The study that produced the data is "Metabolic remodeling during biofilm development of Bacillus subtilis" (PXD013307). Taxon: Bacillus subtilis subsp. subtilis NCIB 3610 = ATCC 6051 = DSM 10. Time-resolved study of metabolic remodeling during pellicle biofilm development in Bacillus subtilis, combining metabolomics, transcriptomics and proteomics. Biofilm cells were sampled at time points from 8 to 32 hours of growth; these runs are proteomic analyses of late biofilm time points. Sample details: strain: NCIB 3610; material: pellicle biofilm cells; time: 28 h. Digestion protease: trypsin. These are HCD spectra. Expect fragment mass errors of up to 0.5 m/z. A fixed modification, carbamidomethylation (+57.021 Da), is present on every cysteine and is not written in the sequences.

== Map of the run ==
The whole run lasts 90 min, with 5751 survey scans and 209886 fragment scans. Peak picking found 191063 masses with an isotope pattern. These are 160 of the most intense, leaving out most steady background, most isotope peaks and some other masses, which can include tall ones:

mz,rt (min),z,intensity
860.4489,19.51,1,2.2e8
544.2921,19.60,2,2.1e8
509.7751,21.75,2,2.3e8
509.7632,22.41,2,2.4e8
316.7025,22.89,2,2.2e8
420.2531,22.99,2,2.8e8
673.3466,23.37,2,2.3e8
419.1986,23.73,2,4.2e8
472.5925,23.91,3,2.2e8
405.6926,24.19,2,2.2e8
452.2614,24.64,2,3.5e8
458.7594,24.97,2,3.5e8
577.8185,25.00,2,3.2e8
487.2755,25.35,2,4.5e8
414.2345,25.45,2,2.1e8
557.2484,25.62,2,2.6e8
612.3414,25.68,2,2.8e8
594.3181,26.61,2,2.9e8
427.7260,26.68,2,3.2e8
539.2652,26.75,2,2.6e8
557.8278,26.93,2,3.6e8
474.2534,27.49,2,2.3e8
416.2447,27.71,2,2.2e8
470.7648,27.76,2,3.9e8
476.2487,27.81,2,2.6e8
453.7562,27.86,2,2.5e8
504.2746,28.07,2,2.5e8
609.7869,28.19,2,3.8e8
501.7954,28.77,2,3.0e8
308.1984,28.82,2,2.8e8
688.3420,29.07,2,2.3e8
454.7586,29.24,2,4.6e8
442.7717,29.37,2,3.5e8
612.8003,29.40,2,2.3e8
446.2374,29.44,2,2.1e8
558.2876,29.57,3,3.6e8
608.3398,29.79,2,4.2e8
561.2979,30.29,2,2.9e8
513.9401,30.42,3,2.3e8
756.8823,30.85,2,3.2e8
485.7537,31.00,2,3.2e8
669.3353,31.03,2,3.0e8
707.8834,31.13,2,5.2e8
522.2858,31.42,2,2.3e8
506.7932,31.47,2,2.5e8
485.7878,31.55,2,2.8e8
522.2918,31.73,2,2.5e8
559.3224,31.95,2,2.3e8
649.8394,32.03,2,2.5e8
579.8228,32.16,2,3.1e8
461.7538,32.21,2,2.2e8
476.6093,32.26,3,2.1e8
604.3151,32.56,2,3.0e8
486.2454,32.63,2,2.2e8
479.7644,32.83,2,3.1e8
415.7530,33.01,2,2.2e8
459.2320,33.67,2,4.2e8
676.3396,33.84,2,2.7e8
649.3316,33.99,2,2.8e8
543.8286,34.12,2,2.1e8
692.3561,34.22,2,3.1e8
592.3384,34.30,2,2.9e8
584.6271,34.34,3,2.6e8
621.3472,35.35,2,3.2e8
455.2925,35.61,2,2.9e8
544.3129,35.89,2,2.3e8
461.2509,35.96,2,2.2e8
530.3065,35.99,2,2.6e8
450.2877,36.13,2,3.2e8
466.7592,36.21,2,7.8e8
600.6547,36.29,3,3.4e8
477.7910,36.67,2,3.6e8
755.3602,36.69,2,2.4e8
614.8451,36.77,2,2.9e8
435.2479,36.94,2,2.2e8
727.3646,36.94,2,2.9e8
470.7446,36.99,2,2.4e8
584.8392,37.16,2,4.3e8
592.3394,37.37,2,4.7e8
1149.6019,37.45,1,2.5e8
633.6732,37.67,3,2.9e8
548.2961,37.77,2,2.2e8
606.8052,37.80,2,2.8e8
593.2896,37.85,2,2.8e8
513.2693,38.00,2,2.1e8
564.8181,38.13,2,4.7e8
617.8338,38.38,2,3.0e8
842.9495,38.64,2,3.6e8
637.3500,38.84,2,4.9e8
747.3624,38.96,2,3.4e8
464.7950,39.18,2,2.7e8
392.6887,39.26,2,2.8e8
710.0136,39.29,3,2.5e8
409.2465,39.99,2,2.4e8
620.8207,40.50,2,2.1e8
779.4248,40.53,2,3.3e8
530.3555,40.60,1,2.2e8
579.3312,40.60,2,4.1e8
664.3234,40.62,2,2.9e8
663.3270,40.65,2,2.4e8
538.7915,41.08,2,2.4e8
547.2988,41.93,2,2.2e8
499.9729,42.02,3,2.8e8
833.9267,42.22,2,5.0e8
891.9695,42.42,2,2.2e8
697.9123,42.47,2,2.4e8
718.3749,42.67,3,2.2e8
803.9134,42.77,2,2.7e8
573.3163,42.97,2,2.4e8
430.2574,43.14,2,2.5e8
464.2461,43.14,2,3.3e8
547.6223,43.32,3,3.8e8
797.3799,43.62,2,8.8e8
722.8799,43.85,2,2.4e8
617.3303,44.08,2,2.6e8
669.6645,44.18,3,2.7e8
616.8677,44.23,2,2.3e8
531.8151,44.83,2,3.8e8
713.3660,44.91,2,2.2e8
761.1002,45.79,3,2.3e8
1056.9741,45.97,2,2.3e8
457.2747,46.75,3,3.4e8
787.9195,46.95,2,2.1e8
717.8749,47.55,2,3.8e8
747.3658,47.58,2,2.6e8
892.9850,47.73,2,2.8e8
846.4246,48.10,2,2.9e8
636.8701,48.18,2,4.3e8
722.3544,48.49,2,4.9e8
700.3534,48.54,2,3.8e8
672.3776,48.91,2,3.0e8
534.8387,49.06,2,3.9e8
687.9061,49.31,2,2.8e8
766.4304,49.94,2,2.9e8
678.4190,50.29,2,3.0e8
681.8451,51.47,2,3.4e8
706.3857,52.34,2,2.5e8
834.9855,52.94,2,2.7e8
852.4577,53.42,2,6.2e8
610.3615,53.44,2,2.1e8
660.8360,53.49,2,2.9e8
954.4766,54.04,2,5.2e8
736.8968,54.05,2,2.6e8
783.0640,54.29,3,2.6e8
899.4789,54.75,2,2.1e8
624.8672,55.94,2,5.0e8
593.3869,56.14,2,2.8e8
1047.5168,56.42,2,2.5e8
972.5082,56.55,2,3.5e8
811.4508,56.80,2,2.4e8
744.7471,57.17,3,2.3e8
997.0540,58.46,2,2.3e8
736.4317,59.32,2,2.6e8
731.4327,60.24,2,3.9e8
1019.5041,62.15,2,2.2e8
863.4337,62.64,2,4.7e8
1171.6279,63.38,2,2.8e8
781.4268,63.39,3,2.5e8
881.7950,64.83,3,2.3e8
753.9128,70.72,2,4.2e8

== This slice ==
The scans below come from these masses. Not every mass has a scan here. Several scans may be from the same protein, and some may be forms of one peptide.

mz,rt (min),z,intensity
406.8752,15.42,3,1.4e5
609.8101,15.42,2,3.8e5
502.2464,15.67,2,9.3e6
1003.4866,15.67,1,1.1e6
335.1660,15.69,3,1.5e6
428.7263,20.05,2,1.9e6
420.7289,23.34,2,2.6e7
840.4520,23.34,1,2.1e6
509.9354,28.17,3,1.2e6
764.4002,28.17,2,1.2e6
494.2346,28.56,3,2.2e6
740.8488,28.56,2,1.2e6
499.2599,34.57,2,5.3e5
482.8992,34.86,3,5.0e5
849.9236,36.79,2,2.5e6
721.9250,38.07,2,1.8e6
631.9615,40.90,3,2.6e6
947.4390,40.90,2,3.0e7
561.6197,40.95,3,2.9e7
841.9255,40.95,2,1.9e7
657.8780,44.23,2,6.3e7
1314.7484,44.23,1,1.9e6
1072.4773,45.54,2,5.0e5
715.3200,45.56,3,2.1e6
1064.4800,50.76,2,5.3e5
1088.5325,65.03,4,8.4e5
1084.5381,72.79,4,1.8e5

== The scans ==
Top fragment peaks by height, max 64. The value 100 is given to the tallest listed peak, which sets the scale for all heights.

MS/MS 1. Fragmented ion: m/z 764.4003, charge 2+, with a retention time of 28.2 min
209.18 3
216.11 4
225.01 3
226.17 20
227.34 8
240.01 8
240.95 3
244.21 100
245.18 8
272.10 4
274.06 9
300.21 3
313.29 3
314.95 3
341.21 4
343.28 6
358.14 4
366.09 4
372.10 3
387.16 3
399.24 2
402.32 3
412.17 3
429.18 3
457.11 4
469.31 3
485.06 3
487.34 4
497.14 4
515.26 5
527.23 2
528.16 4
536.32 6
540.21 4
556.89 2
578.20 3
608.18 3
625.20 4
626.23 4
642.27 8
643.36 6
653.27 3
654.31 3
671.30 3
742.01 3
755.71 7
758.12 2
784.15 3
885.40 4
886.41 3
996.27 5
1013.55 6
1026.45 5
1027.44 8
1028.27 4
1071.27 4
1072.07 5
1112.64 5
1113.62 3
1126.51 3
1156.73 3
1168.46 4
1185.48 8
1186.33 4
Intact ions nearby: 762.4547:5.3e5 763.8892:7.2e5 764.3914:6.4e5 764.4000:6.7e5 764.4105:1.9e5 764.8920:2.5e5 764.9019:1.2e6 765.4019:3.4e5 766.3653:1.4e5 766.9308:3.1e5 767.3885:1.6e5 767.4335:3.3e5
Marked peaks: 244.21: y(2) +PK | 343.28: y(3) +V | 528.16: y(5) +AN | 642.27: y(6) +N | 885.40: y(8) +NE | 1013.55: y(9) +Q | 1126.51: y(10) +L | 216.11: b(2) +KS | 402.32: b(3) +W | 515.26: b(4) +L | 1185.48: b(10) | 226.17: y(2)-H2O | 497.14: b(4)-H2O | 626.23: b(5)-NH3 | 1168.46: b(10)-NH3 | 487.34: a(4) | 1186.33: b(10) M+1
Candidate peptides:
1. KSWLQNENANVPK (confidence 99%)

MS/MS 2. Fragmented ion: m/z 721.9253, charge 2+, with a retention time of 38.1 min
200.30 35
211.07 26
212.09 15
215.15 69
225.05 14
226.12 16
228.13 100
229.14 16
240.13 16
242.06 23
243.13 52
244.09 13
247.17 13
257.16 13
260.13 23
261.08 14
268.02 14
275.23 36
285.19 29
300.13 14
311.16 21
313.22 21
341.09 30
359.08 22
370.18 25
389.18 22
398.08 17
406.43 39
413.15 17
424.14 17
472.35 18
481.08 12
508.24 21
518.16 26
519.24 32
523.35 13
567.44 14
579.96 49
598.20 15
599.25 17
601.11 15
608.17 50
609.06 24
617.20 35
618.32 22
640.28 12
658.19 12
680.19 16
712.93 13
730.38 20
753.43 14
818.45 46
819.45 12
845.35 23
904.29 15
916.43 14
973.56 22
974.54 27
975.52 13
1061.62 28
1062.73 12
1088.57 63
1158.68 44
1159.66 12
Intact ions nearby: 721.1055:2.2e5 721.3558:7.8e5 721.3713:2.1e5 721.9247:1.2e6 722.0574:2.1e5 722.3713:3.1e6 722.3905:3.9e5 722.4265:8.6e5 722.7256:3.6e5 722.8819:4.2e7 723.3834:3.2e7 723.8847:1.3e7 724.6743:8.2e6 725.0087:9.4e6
Marked peaks: 275.23: y(2) +KK | 406.43: y(3) +M | 519.24: y(4) +I | 818.45: y(7) +TVV | 974.54: y(9) +GV | 1061.62: y(10) +S | 1158.68: y(11) +P | 579.96: y(11)++ | 228.13: b(2) +NL | 285.19: b(3) +G | 389.18: y(3)-NH3 | 211.07: b(2)-NH3 | 508.24: b(6)-H2O | 200.30: a(2) | 257.16: a(3) or y(2)-H2O | 712.93: parent-H2O++ | 819.45: y(7) M+1 | 975.52: y(9) M+1 | 1062.73: y(10) M+1 | 1159.66: y(11) M+1
Candidate peptides:
1. NLGPSGVTVVIMKK (confidence 99%)

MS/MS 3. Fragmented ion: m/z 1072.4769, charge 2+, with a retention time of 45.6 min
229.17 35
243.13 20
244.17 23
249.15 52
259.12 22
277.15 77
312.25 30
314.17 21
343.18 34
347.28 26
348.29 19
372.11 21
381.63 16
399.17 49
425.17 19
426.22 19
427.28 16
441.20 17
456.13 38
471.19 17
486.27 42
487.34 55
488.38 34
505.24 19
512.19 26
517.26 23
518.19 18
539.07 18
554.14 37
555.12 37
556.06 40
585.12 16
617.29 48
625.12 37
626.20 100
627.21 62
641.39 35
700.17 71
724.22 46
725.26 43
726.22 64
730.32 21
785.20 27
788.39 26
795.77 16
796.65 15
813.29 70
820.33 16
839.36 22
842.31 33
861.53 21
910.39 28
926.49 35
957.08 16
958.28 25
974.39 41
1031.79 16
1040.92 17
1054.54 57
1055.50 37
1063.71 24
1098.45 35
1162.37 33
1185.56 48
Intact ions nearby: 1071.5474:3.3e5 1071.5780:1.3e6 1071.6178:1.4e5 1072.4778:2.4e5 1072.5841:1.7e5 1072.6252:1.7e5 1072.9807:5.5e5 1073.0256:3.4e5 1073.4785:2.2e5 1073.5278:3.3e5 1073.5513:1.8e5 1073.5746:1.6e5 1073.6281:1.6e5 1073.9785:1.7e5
Marked peaks: 312.25: y(2) +HR | 399.17: y(3) +S | 512.19: y(4) +L | 641.39: y(5) +E | 788.39: y(6) +M(ox) | 974.39: y(8) +SV | 1162.37: y(10) +GM | 820.33: y(14)++ | 277.15: b(2) +EF | 505.24: b(4) +ID | 259.12: b(2)-H2O | 372.11: b(3)-H2O | 249.15: a(2) | 1063.71: parent-H2O++
Candidate peptides:
1. EFIDFNESGMSVM(ox)ELSHR (confidence 95%)
2. EFIDFNESGM(ox)SVMELSHR (confidence 5%)
Localization is not certain.

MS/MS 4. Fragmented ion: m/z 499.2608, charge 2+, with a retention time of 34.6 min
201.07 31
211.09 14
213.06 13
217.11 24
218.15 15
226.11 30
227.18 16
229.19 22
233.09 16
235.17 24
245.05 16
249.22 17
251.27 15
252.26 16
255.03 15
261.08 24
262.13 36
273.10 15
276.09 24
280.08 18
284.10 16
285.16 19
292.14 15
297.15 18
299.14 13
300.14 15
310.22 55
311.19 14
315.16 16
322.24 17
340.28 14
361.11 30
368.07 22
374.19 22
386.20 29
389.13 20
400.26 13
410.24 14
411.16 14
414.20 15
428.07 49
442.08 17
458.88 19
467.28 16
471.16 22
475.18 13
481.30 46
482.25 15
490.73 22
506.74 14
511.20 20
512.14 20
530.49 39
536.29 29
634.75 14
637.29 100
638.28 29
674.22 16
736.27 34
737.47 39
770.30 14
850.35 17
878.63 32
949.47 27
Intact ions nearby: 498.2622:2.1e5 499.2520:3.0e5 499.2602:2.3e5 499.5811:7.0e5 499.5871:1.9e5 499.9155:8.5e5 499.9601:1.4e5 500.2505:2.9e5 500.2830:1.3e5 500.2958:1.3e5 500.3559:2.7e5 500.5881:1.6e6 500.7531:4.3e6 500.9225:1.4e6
Marked peaks: 389.13: y(3) +TLR | 536.29: y(4) +F | 637.29: y(5) +T | 736.27: y(6) +V | 850.35: y(7) +N | 262.13: b(2) +M(ox)N | 361.11: b(3) +V | 245.05: b(2)-NH3 | 638.28: y(5) M+1
Candidate peptides:
1. M(ox)NVTFTLR (confidence 98%)

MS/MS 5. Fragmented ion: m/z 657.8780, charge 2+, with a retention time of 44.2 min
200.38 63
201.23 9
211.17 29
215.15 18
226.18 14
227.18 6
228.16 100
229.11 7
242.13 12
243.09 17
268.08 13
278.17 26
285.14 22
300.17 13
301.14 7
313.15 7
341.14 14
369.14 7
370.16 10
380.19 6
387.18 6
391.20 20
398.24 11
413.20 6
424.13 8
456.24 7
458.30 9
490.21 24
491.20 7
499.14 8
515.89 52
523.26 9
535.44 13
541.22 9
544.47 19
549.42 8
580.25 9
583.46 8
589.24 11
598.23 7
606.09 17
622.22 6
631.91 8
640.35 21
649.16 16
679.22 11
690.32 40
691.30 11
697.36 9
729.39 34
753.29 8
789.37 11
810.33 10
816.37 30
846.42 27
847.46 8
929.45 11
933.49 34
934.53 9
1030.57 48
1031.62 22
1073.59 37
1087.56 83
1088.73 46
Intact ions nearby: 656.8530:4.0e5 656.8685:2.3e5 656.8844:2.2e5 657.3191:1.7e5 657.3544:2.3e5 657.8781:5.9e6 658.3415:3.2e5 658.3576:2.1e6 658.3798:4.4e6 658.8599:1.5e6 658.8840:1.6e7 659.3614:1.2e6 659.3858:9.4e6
Against scan 2, the neutral mass is about 128.09 Da lighter. Recurring here: that scan's b(2) and b(3). Moved by the same mass: that scan's y(3) to 278.17 (y(2) here), y(4) to 391.20 (y(3) here), y(7) to 690.32 (y(6) here), y(9) to 846.42 (y(8) here), y(10) to 933.49 (y(9) here).
Marked peaks: 278.17: y(2) +MK | 391.20: y(3) +I | 490.21: y(4) +V | 589.24: y(5) +V | 690.32: y(6) +T | 789.37: y(7) +V | 846.42: y(8) +G | 933.49: y(9) +S | 1030.57: y(10) +P | 515.89: y(10)++ | 1087.56: y(11) +G | 544.47: y(11)++ | 228.16: b(2) +NL | 285.14: b(3) +G | 211.17: b(2)-NH3 | 268.08: b(3)-NH3 | 491.20: y(4) M+1 | 691.30: y(6) M+1 | 847.46: y(8) M+1 | 934.53: y(9) M+1 | 1031.62: y(10) M+1 | 1088.73: y(11) M+1
Candidate peptides:
1. NLGPSGVTVVIMK (confidence 99%)

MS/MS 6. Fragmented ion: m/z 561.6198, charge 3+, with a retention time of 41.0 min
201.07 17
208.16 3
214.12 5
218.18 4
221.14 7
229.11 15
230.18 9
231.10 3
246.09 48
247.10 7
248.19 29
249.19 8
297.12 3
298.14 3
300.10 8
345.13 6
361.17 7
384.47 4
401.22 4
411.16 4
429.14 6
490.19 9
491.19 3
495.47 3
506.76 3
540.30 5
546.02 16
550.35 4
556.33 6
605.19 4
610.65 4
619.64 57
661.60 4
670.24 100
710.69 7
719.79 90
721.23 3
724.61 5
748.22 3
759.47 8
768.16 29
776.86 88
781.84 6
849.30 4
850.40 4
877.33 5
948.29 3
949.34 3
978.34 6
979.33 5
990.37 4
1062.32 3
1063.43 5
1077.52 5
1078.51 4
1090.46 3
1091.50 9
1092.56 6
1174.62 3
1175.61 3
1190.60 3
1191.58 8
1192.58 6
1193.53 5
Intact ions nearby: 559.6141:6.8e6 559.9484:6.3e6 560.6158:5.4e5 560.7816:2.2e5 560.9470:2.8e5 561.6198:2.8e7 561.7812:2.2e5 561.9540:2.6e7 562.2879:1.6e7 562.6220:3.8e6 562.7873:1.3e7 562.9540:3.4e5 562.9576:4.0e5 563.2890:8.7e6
Marked peaks: 248.19: y(2) +TK | 361.17: y(3) +L | 490.19: y(4) +E | 605.19: y(5) +D | 495.47: y(8)++ +LRD | 1090.46: y(9) +T | 546.02: y(9)++ | 619.64: y(10)++ +F | 670.24: y(11)++ +T | 719.79: y(12)++ +V | 776.86: y(13)++ +N | 246.09: b(2) +MN | 345.13: b(3) +V | 229.11: b(2)-NH3 | 429.14: b(4)-NH3 | 491.19: y(4) M+1
Candidate peptides:
1. MNVTFTLRDDELTK (confidence 99%)

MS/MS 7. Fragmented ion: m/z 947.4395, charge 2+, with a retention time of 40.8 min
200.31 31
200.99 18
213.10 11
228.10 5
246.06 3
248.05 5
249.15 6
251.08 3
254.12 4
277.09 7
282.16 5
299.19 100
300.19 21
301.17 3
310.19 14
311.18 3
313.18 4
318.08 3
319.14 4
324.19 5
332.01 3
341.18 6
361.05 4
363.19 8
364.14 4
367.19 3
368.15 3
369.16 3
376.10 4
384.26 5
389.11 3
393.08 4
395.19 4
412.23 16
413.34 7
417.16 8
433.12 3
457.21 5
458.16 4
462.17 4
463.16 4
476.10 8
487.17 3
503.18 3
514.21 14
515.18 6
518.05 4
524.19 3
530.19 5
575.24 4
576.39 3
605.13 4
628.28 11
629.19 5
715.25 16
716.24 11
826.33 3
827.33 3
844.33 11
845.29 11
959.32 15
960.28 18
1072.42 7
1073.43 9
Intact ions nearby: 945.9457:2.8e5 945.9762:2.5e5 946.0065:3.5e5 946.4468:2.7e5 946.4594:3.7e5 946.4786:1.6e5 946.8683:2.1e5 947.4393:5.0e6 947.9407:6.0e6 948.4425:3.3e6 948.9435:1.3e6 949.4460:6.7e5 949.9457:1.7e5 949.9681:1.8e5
Marked peaks: 310.19: y(2) +YK | 457.21: y(3) +F | 514.21: y(4) +G | 628.28: y(5) +N | 715.25: y(6) +S | 844.33: y(7) +E | 959.32: y(8) +D | 1072.42: y(9) +I | 200.31: b(2) +AQ | 299.19: b(3) +V | 412.23: b(4) +L | 575.24: b(5) +Y | 826.33: y(7)-H2O | 827.33: y(7)-NH3 | 282.16: b(3)-NH3 | 395.19: b(4)-NH3 | 384.26: a(4) | 515.18: y(4) M+1 | 629.19: y(5) M+1
Candidate peptides:
1. AQVLYSCIDESNGFYK (confidence 99%)

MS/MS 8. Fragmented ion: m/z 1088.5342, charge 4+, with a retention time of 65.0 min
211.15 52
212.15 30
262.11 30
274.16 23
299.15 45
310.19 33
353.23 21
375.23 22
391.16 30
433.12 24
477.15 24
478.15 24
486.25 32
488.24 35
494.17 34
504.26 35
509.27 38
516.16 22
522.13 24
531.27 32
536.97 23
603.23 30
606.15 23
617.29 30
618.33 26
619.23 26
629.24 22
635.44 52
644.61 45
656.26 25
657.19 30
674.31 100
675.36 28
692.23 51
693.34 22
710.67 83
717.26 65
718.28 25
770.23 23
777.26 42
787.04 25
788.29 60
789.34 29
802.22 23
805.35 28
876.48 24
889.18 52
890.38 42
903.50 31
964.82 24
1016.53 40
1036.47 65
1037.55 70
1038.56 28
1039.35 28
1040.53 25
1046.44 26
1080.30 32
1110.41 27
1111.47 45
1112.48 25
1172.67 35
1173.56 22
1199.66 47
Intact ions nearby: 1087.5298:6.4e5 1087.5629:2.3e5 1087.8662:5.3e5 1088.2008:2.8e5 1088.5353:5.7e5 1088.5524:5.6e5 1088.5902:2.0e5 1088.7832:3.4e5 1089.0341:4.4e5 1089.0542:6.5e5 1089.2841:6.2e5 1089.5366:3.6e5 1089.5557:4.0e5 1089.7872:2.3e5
Marked peaks: 262.11: y(2) +SR | 375.23: y(3) +L | 488.24: y(4) +I | 603.23: y(5) +D | 777.26: y(7) +SS | 1039.35: y(9) +DM(ox) | 1110.41: y(10) +A | 964.82: y(18)++ | 657.19: b(6) | 770.23: b(7) +I | 536.97: b(10)++ +TSN | 644.61: b(12)++ +NT | 629.24: a(6)
Candidate peptides:
1. DGAYLHITSNNTIFGTQWQEFPNSPIPLVADM(ox)SSDILSR (confidence 90%)

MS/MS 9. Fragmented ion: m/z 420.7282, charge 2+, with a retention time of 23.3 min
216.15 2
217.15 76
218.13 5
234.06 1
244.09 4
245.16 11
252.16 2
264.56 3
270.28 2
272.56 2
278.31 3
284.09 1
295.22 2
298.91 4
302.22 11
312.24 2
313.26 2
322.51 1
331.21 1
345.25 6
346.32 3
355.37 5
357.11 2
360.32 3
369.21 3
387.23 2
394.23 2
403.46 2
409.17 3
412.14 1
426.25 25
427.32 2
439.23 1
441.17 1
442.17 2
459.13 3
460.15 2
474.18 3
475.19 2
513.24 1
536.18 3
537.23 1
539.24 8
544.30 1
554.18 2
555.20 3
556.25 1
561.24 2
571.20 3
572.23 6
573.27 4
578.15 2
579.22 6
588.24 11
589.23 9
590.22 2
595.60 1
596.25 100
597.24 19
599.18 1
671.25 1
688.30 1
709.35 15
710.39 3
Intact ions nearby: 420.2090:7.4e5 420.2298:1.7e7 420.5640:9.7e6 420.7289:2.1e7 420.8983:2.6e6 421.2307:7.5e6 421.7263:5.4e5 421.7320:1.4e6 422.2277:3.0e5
Marked peaks: 312.24: y(2) +HR | 369.21: y(3) +G | 426.25: y(4) +G | 539.24: y(5) +L | 596.25: y(6) +G | 709.35: y(7) +I | 245.16: b(2) +MI | 302.22: b(3) +G | 295.22: y(2)-NH3 | 409.17: y(4)-NH3 | 217.15: a(2) | 427.32: y(4) M+1 | 597.24: y(6) M+1 | 710.39: y(7) M+1
Candidate peptides:
1. MIGLGGHR (confidence 99%)

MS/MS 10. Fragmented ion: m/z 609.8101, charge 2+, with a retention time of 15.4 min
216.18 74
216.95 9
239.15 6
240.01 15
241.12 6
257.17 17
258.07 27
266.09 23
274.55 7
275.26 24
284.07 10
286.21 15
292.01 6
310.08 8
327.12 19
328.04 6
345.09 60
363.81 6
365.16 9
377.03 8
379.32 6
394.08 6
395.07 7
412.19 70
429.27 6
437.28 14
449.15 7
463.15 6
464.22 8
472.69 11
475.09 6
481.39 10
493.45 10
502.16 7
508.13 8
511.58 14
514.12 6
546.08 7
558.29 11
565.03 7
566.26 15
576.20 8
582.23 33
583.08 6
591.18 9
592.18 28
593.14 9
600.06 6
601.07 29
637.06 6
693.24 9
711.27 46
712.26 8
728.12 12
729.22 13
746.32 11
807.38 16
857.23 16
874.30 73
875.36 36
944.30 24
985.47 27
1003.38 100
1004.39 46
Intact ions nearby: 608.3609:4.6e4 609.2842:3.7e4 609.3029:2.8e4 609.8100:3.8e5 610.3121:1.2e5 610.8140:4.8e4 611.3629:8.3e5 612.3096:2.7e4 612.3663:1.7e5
Marked peaks: 275.26: y(2) +QK | 412.19: y(3) +H | 582.23: y(5) +AV | 711.27: y(6) +E | 874.30: y(7) +Y | 1003.38: y(8) +E | 502.16: y(8)++ | 566.26: y(9)++ +K | 216.18: b(2) +SK | 345.09: b(3) +E | 508.13: b(4) +Y | 637.06: b(5) +E | 807.38: b(7) +AV | 944.30: b(8) +H | 257.17: y(2)-H2O | 258.07: y(2)-NH3 | 394.08: y(3)-H2O | 395.07: y(3)-NH3 | 693.24: y(6)-H2O | 985.47: y(8)-H2O | 327.12: b(3)-H2O | 583.08: y(5) M+1 | 712.26: y(6) M+1 | 875.36: y(7) M+1 | 1004.39: y(8) M+1
Candidate peptides:
1. SKEYEAVHQK (confidence 99%)

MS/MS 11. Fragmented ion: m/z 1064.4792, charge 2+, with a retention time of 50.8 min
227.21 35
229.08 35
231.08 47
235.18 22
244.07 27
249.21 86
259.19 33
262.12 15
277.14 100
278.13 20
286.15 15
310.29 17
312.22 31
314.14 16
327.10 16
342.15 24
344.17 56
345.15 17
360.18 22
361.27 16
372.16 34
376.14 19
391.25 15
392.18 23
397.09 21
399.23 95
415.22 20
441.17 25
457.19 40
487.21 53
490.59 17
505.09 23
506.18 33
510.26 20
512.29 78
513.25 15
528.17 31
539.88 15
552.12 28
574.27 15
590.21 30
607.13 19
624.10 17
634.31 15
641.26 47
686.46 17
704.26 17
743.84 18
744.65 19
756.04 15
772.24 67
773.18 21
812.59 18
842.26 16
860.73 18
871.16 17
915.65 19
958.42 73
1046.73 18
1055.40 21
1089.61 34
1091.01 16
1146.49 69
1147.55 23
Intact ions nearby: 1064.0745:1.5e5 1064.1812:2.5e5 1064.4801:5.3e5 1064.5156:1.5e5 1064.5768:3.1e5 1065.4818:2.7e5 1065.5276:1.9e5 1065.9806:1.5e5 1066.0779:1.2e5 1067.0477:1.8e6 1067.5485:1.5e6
Relative to scan 3, this peptide measures about 16.00 Da lighter. Recurring here: scan 3's b(2), b(4), y(2), y(3), y(4) and y(5). Moved by the same mass, divided by the ion's charge: scan 3's y(6) to 772.24, y(8) to 958.42, y(10) to 1146.49, y(14)++ to 812.59.
Marked peaks: 312.22: y(2) +HR | 399.23: y(3) +S | 512.29: y(4) +L | 641.26: y(5) +E | 772.24: y(6) +M | 958.42: y(8) +SV | 1089.61: y(9) +M | 1146.49: y(10) +G | 812.59: y(14)++ | 277.14: b(2) +EF | 505.09: b(4) +ID | 259.19: b(2)-H2O | 372.16: b(3)-H2O | 487.21: b(4)-H2O | 634.31: b(5)-H2O | 249.21: a(2) | 1055.40: parent-H2O++ | 513.25: y(4) M+1 | 773.18: y(6) M+1 | 1147.55: y(10) M+1
Candidate peptides:
1. EFIDFNESGMSVMELSHR (confidence 99%)

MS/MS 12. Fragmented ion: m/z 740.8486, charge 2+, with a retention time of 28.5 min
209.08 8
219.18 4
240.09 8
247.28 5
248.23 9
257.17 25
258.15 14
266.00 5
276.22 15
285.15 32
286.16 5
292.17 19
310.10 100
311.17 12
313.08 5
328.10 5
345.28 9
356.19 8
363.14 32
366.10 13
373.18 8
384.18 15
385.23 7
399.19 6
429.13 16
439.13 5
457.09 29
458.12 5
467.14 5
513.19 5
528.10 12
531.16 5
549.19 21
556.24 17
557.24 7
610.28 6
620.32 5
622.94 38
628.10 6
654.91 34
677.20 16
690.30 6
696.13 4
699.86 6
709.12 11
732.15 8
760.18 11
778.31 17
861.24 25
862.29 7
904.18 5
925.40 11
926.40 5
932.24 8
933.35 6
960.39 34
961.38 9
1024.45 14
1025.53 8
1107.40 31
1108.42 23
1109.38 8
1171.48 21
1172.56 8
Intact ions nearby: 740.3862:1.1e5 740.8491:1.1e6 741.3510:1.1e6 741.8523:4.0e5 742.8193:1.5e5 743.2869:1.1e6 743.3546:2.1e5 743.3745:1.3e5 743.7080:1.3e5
Marked peaks: 276.22: y(2) +EK | 363.14: y(3) +S | 549.19: y(4) +W | 620.32: y(5) +A | 677.20: y(6) +G | 778.31: y(7) +T | 925.40: y(8) +M(ox) | 1024.45: y(9) +V | 1171.48: y(10) +F | 654.91: y(11)++ +H | 690.30: y(12)++ +A | 310.10: b(3) +TAH | 457.09: b(4) +F | 556.24: b(5) +V | 861.24: b(8) +M(ox)TG | 932.24: b(9) +A | 531.16: y(4)-H2O | 292.17: b(3)-H2O | 439.13: b(4)-H2O | 429.13: a(4) | 458.12: b(4) M+1 | 557.24: b(5) M+1 | 862.29: b(8) M+1 | 926.40: y(8) M+1 | 933.35: b(9) M+1 | 1025.53: y(9) M+1 | 1172.56: y(10) M+1
Candidate peptides:
1. TAHFVM(ox)TGAWSEK (confidence 99%)

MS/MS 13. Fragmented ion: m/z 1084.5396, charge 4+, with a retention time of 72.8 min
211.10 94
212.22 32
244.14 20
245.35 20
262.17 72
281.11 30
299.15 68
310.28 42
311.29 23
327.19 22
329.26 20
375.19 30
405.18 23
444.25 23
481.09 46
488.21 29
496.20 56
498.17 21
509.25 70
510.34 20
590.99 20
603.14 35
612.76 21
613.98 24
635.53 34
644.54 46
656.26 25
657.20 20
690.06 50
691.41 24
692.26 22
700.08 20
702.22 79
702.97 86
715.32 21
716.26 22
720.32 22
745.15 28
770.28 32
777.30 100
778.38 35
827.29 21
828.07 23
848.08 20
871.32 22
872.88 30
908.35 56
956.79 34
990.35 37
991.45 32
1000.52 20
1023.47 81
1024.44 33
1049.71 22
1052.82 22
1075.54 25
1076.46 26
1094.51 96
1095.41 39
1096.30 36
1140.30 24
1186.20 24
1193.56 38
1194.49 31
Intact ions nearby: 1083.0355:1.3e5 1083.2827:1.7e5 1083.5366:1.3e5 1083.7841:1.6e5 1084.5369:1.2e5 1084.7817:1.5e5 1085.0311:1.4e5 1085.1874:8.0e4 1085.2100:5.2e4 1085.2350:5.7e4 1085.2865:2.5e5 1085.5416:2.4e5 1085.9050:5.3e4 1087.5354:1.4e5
Relative to scan 8, this peptide measures about 15.98 Da lighter. Shared peaks include that scan's b(7), b(12)++, y(2), y(3), y(4), y(5) and y(7). Moved by the same mass: scan 8's y(9) to 1023.47.
Marked peaks: 262.17: y(2) +SR | 375.19: y(3) +L | 488.21: y(4) +I | 603.14: y(5) +D | 690.06: y(6) +S | 777.30: y(7) +S | 908.35: y(8) +M | 1023.47: y(9) +D | 1193.56: y(11) +VA | 329.26: b(6)++ | 770.28: b(7) +I | 871.32: b(8) +T | 644.54: b(12)++ | 1076.46: y(10)-H2O | 244.14: b(3) or y(2)-H2O | 1094.51: y(10) or y(20)++ | 778.38: y(7) M+1 | 1024.44: y(9) M+1 | 1194.49: y(11) M+1
Candidate peptides:
1. DGAYLHITSNNTIFGTQWQEFPNSPIPLVADMSSDILSR (confidence 90%)

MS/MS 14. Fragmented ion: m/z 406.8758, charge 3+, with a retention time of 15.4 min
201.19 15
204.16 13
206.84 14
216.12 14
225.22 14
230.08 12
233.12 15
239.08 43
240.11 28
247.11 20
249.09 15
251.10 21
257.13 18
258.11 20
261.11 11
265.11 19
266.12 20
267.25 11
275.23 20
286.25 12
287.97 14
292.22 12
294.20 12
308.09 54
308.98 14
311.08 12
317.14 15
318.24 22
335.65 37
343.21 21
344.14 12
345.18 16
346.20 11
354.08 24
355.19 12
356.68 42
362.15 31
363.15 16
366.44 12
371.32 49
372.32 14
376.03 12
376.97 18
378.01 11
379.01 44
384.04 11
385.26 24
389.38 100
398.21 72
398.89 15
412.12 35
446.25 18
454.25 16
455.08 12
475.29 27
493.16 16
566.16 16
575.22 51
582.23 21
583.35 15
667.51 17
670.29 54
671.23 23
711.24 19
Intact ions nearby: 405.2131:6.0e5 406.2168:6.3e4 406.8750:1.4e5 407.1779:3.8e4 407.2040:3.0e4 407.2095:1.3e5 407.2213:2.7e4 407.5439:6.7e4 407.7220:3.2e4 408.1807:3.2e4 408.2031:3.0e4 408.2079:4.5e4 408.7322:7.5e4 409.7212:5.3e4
Same neutral mass as scan 10, at another charge and at about the same time. Recurring here: that scan's b(2), b(3), y(2), y(3), y(5) and y(6).
Marked peaks: 275.23: y(2) +QK | 412.12: y(3) +H | 582.23: y(5) +AV | 711.24: y(6) +E | 356.68: y(6)++ | 216.12: b(2) +SK | 345.18: b(3) +E | 317.14: a(3)
Candidate peptides:
1. SKEYEAVHQK (confidence 90%)

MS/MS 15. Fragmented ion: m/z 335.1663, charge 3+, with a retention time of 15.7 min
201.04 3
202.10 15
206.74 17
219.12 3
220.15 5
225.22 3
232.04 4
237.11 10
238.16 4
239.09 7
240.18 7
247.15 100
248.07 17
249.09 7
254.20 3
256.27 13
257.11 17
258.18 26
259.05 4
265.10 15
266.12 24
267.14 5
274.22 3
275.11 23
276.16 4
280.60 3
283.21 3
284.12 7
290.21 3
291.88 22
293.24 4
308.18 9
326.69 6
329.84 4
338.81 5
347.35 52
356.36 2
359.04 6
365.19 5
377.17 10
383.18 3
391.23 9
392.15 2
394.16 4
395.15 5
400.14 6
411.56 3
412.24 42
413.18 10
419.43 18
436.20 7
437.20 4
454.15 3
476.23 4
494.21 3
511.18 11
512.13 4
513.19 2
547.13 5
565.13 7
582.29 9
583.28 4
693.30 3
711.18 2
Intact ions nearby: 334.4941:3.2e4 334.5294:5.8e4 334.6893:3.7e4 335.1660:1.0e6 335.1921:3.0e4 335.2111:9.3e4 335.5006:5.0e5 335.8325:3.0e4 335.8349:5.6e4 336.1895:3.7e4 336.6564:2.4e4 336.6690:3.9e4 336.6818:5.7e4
Against scan 14, the neutral mass is about 215.13 Da lighter. The peaks in common include scan 14's y(2), y(3) and y(5).
Marked peaks: 275.11: y(2) +QK | 412.24: y(3) +H | 206.74: y(3)++ | 511.18: y(4) +V | 256.27: y(4)++ | 582.29: y(5) +A | 291.88: y(5)++ | 247.15: b(4)++ | 257.11: y(2)-H2O | 258.18: y(2)-NH3 | 347.35: y(6)-H2O++ | 265.10: a(2) | 413.18: y(3) M+1 | 512.13: y(4) M+1 | 583.28: y(5) M+1
Candidate peptides:
1. EYEAVHQK (confidence 99%)

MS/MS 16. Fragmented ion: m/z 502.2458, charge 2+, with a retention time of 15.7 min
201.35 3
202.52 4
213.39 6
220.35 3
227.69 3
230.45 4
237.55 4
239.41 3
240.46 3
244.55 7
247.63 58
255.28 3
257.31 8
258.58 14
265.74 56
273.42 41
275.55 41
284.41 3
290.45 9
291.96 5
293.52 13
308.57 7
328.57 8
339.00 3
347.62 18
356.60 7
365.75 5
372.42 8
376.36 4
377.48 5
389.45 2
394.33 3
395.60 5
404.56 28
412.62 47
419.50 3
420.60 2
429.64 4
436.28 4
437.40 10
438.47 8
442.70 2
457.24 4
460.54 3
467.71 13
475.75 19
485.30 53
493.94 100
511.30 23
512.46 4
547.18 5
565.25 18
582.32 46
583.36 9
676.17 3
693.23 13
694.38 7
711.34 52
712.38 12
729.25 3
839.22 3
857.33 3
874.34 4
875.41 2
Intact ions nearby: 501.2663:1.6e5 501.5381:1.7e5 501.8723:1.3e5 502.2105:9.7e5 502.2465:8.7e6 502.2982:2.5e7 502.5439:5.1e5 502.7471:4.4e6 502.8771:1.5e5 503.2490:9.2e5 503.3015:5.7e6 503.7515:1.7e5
The same neutral mass as scan 15, in a different charge state and at about the same time. Shared peaks include scan 15's y(2), y(3), y(4) and y(5).
Marked peaks: 275.55: y(2) +QK | 412.62: y(3) +H | 511.30: y(4) +V | 582.32: y(5) +A | 711.34: y(6) +E | 293.52: b(2) +EY | 257.31: y(2)-H2O | 347.62: y(6)-H2O++ | 512.46: y(4) M+1 | 583.36: y(5) M+1 | 712.38: y(6) M+1
Candidate peptides:
1. EYEAVHQK (confidence 99%)

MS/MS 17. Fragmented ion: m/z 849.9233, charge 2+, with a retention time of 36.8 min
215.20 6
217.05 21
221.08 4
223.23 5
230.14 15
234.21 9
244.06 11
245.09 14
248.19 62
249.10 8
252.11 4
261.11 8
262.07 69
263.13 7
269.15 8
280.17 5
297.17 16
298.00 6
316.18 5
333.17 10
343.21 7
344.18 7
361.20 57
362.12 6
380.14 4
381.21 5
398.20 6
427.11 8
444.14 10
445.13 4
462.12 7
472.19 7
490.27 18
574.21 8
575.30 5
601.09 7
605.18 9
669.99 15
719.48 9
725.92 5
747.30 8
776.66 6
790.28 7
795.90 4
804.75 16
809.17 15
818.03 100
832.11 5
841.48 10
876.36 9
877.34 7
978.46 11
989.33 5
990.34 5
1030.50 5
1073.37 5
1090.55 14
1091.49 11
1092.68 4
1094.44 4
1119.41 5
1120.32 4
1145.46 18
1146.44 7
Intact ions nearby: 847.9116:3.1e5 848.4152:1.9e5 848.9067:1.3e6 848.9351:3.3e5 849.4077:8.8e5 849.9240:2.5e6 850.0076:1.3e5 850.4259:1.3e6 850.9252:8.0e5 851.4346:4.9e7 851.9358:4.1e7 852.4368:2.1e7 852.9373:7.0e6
Relative to scan 6, the neutral mass is about 15.99 Da heavier. Shared peaks include that scan's y(2), y(3), y(4), y(9) and y(12)++. Shifted by that mass: that scan's b(2) to 262.07.
Marked peaks: 248.19: y(2) +TK | 361.20: y(3) +L | 490.27: y(4) +E | 876.36: y(7) +RDD | 1090.55: y(9) +TL | 719.48: y(12)++ +VTF | 262.07: b(2) +M(ox)N | 462.12: b(4) +VT | 1094.44: b(9) | 230.14: y(2)-H2O | 472.19: y(4)-H2O | 244.06: b(2)-H2O | 245.09: b(2)-NH3 | 444.14: b(4)-H2O | 234.21: a(2) | 333.17: a(3) | 605.18: y(5) or b(10)++ | 669.99: y(11)++ or b(11)++ | 362.12: y(3) M+1 | 1091.49: y(9) M+1
Candidate peptides:
1. M(ox)NVTFTLRDDELTK (confidence 99%)

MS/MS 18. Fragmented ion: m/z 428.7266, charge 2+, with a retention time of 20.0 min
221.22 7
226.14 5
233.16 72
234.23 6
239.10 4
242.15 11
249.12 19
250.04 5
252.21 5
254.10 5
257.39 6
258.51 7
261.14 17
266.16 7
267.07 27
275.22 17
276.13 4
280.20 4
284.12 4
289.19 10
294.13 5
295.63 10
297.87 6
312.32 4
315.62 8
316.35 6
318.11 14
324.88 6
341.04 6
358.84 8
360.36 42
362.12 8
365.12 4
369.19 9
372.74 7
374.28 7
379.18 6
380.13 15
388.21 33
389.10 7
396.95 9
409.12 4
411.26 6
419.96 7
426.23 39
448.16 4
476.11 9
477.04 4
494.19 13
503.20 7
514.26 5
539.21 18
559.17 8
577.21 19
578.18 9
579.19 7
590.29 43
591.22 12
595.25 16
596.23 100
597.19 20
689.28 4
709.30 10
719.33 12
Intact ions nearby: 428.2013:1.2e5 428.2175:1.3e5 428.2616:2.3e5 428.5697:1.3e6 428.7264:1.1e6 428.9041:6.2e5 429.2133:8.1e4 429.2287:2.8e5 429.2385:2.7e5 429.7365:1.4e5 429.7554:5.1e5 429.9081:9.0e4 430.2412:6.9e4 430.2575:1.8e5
Compared with scan 9, this peptide measures about 16.00 Da heavier. Shared peaks include that scan's y(3), y(4), y(5), y(6) and y(7). Shifted by that mass: that scan's b(2) to 261.14, b(3) to 318.11.
Marked peaks: 369.19: y(3) +GHR | 426.23: y(4) +G | 539.21: y(5) +L | 596.23: y(6) +G | 709.30: y(7) +I | 261.14: b(2) +M(ox)I | 318.11: b(3) +G | 294.13: y(2)-H2O | 409.12: y(4)-NH3 | 233.16: a(2) | 597.19: y(6) M+1
Candidate peptides:
1. M(ox)IGLGGHR (confidence 99%)

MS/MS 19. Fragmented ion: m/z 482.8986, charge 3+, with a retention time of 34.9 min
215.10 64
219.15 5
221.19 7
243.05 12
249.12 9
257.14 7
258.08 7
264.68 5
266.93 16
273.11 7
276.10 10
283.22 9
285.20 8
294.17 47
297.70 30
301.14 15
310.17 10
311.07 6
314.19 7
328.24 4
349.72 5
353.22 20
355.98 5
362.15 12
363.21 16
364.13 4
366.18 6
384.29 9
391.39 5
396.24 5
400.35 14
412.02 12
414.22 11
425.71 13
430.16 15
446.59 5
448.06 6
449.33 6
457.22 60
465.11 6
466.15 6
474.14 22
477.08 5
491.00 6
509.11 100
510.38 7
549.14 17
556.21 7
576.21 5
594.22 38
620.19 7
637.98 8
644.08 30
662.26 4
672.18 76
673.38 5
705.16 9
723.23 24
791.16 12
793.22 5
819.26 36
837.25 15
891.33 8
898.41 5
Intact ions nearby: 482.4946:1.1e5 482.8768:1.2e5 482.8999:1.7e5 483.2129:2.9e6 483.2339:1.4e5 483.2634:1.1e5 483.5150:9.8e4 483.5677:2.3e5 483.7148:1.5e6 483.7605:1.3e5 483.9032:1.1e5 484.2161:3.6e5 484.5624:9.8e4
Against scan 12, this peptide measures about 34.01 Da lighter. Recurring here: that scan's b(3), b(4), b(5), y(2), y(3), y(4) and y(5). Shifted by that mass, divided by the ion's charge: that scan's b(9) to 898.41, y(8) to 891.33, y(11)++ to 637.98.
Marked peaks: 276.10: y(2) +EK | 363.21: y(3) +S | 549.14: y(4) +W | 620.19: y(5) +A | 891.33: y(8) +MT(-h2o)G | 637.98: y(11)++ +HFV | 425.71: y(11)+++ | 310.17: b(3) +TAH | 457.22: b(4) +F | 556.21: b(5) +V | 414.22: b(8)++ +MT(-h2o)G | 898.41: b(9) +A | 364.13: y(3) M+1
Candidate peptides:
1. TAHFVMT(-h2o)GAWSEK (confidence 80%)

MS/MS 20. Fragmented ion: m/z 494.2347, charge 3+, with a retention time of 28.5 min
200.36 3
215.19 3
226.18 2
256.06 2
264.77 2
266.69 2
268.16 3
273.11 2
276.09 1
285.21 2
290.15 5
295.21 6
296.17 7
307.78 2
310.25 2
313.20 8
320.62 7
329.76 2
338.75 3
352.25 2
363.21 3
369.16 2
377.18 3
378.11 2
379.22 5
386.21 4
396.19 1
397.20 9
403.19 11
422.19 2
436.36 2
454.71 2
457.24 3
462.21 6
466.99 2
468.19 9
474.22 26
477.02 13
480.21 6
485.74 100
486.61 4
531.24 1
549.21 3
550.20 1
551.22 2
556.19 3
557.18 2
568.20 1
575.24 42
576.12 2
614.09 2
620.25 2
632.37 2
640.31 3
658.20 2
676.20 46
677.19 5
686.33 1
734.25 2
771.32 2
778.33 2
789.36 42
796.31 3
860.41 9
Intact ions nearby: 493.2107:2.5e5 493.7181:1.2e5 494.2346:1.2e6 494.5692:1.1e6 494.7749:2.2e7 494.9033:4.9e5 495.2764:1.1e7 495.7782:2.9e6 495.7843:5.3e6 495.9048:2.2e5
Same neutral mass as scan 12, at another charge and at about the same time. The peaks in common include that scan's b(3), b(4), b(5), y(3), y(4) and y(5).
Marked peaks: 363.21: y(3) +SEK | 549.21: y(4) +W | 620.25: y(5) +A | 310.25: b(3) +TAH | 457.24: b(4) +F | 556.19: b(5) +V | 403.19: b(7)++ +M(ox)T | 550.20: y(4) M+1
Candidate peptides:
1. TAHFVM(ox)TGAWSEK (confidence 90%)

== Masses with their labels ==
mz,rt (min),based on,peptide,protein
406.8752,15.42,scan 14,SKEYEAVHQK,serC
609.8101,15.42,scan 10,SKEYEAVHQK,serC
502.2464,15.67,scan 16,EYEAVHQK,serC
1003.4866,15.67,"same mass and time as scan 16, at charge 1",EYEAVHQK,serC
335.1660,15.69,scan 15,EYEAVHQK,serC
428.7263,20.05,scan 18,M(ox)IGLGGHR,serC
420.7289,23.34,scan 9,MIGLGGHR,serC
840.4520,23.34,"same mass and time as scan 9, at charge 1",MIGLGGHR,serC
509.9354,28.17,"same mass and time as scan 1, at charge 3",KSWLQNENANVPK,serC
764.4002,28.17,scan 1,KSWLQNENANVPK,serC
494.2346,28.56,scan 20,TAHFVM(ox)TGAWSEK,serC
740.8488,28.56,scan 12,TAHFVM(ox)TGAWSEK,serC
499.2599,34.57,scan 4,M(ox)NVTFTLR,serC
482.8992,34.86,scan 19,TAHFVMT(-h2o)GAWSEK (uncertain),"serC, if the peptide is right"
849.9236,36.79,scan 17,M(ox)NVTFTLRDDELTK,serC
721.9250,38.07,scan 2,NLGPSGVTVVIMKK,serC
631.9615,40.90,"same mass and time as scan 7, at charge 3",AQVLYSCIDESNGFYK,serC
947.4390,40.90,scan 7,AQVLYSCIDESNGFYK,serC
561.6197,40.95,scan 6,MNVTFTLRDDELTK,serC
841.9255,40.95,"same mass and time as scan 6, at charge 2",MNVTFTLRDDELTK,serC
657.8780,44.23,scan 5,NLGPSGVTVVIMK,serC
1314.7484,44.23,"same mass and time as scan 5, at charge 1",NLGPSGVTVVIMK,serC
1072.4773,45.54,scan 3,EFIDFNESGMSVM(ox)ELSHR (site uncertain),serC
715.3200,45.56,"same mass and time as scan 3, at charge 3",EFIDFNESGMSVM(ox)ELSHR (site uncertain),serC
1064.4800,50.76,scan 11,EFIDFNESGMSVMELSHR,serC
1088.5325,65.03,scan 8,DGAYLHITSNNTIFGTQWQEFPNSPIPLVADM(ox)SSDILSR,serC
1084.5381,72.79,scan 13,DGAYLHITSNNTIFGTQWQEFPNSPIPLVADMSSDILSR,serC

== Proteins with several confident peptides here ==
- Scans 1, 2, 3, 4, 5, 6, 7, 8, 9, 10, 11, 12, 13, 14, 15, 16, 17, 18 and 20: 12 peptides of Phosphoserine aminotransferase (serC, P80862). These scans cover residues 25-52, 93-105, 140-178, 195-220, 269-284, 295-308 and 319-326 of its 359 residues. Scan 19 may belong here too.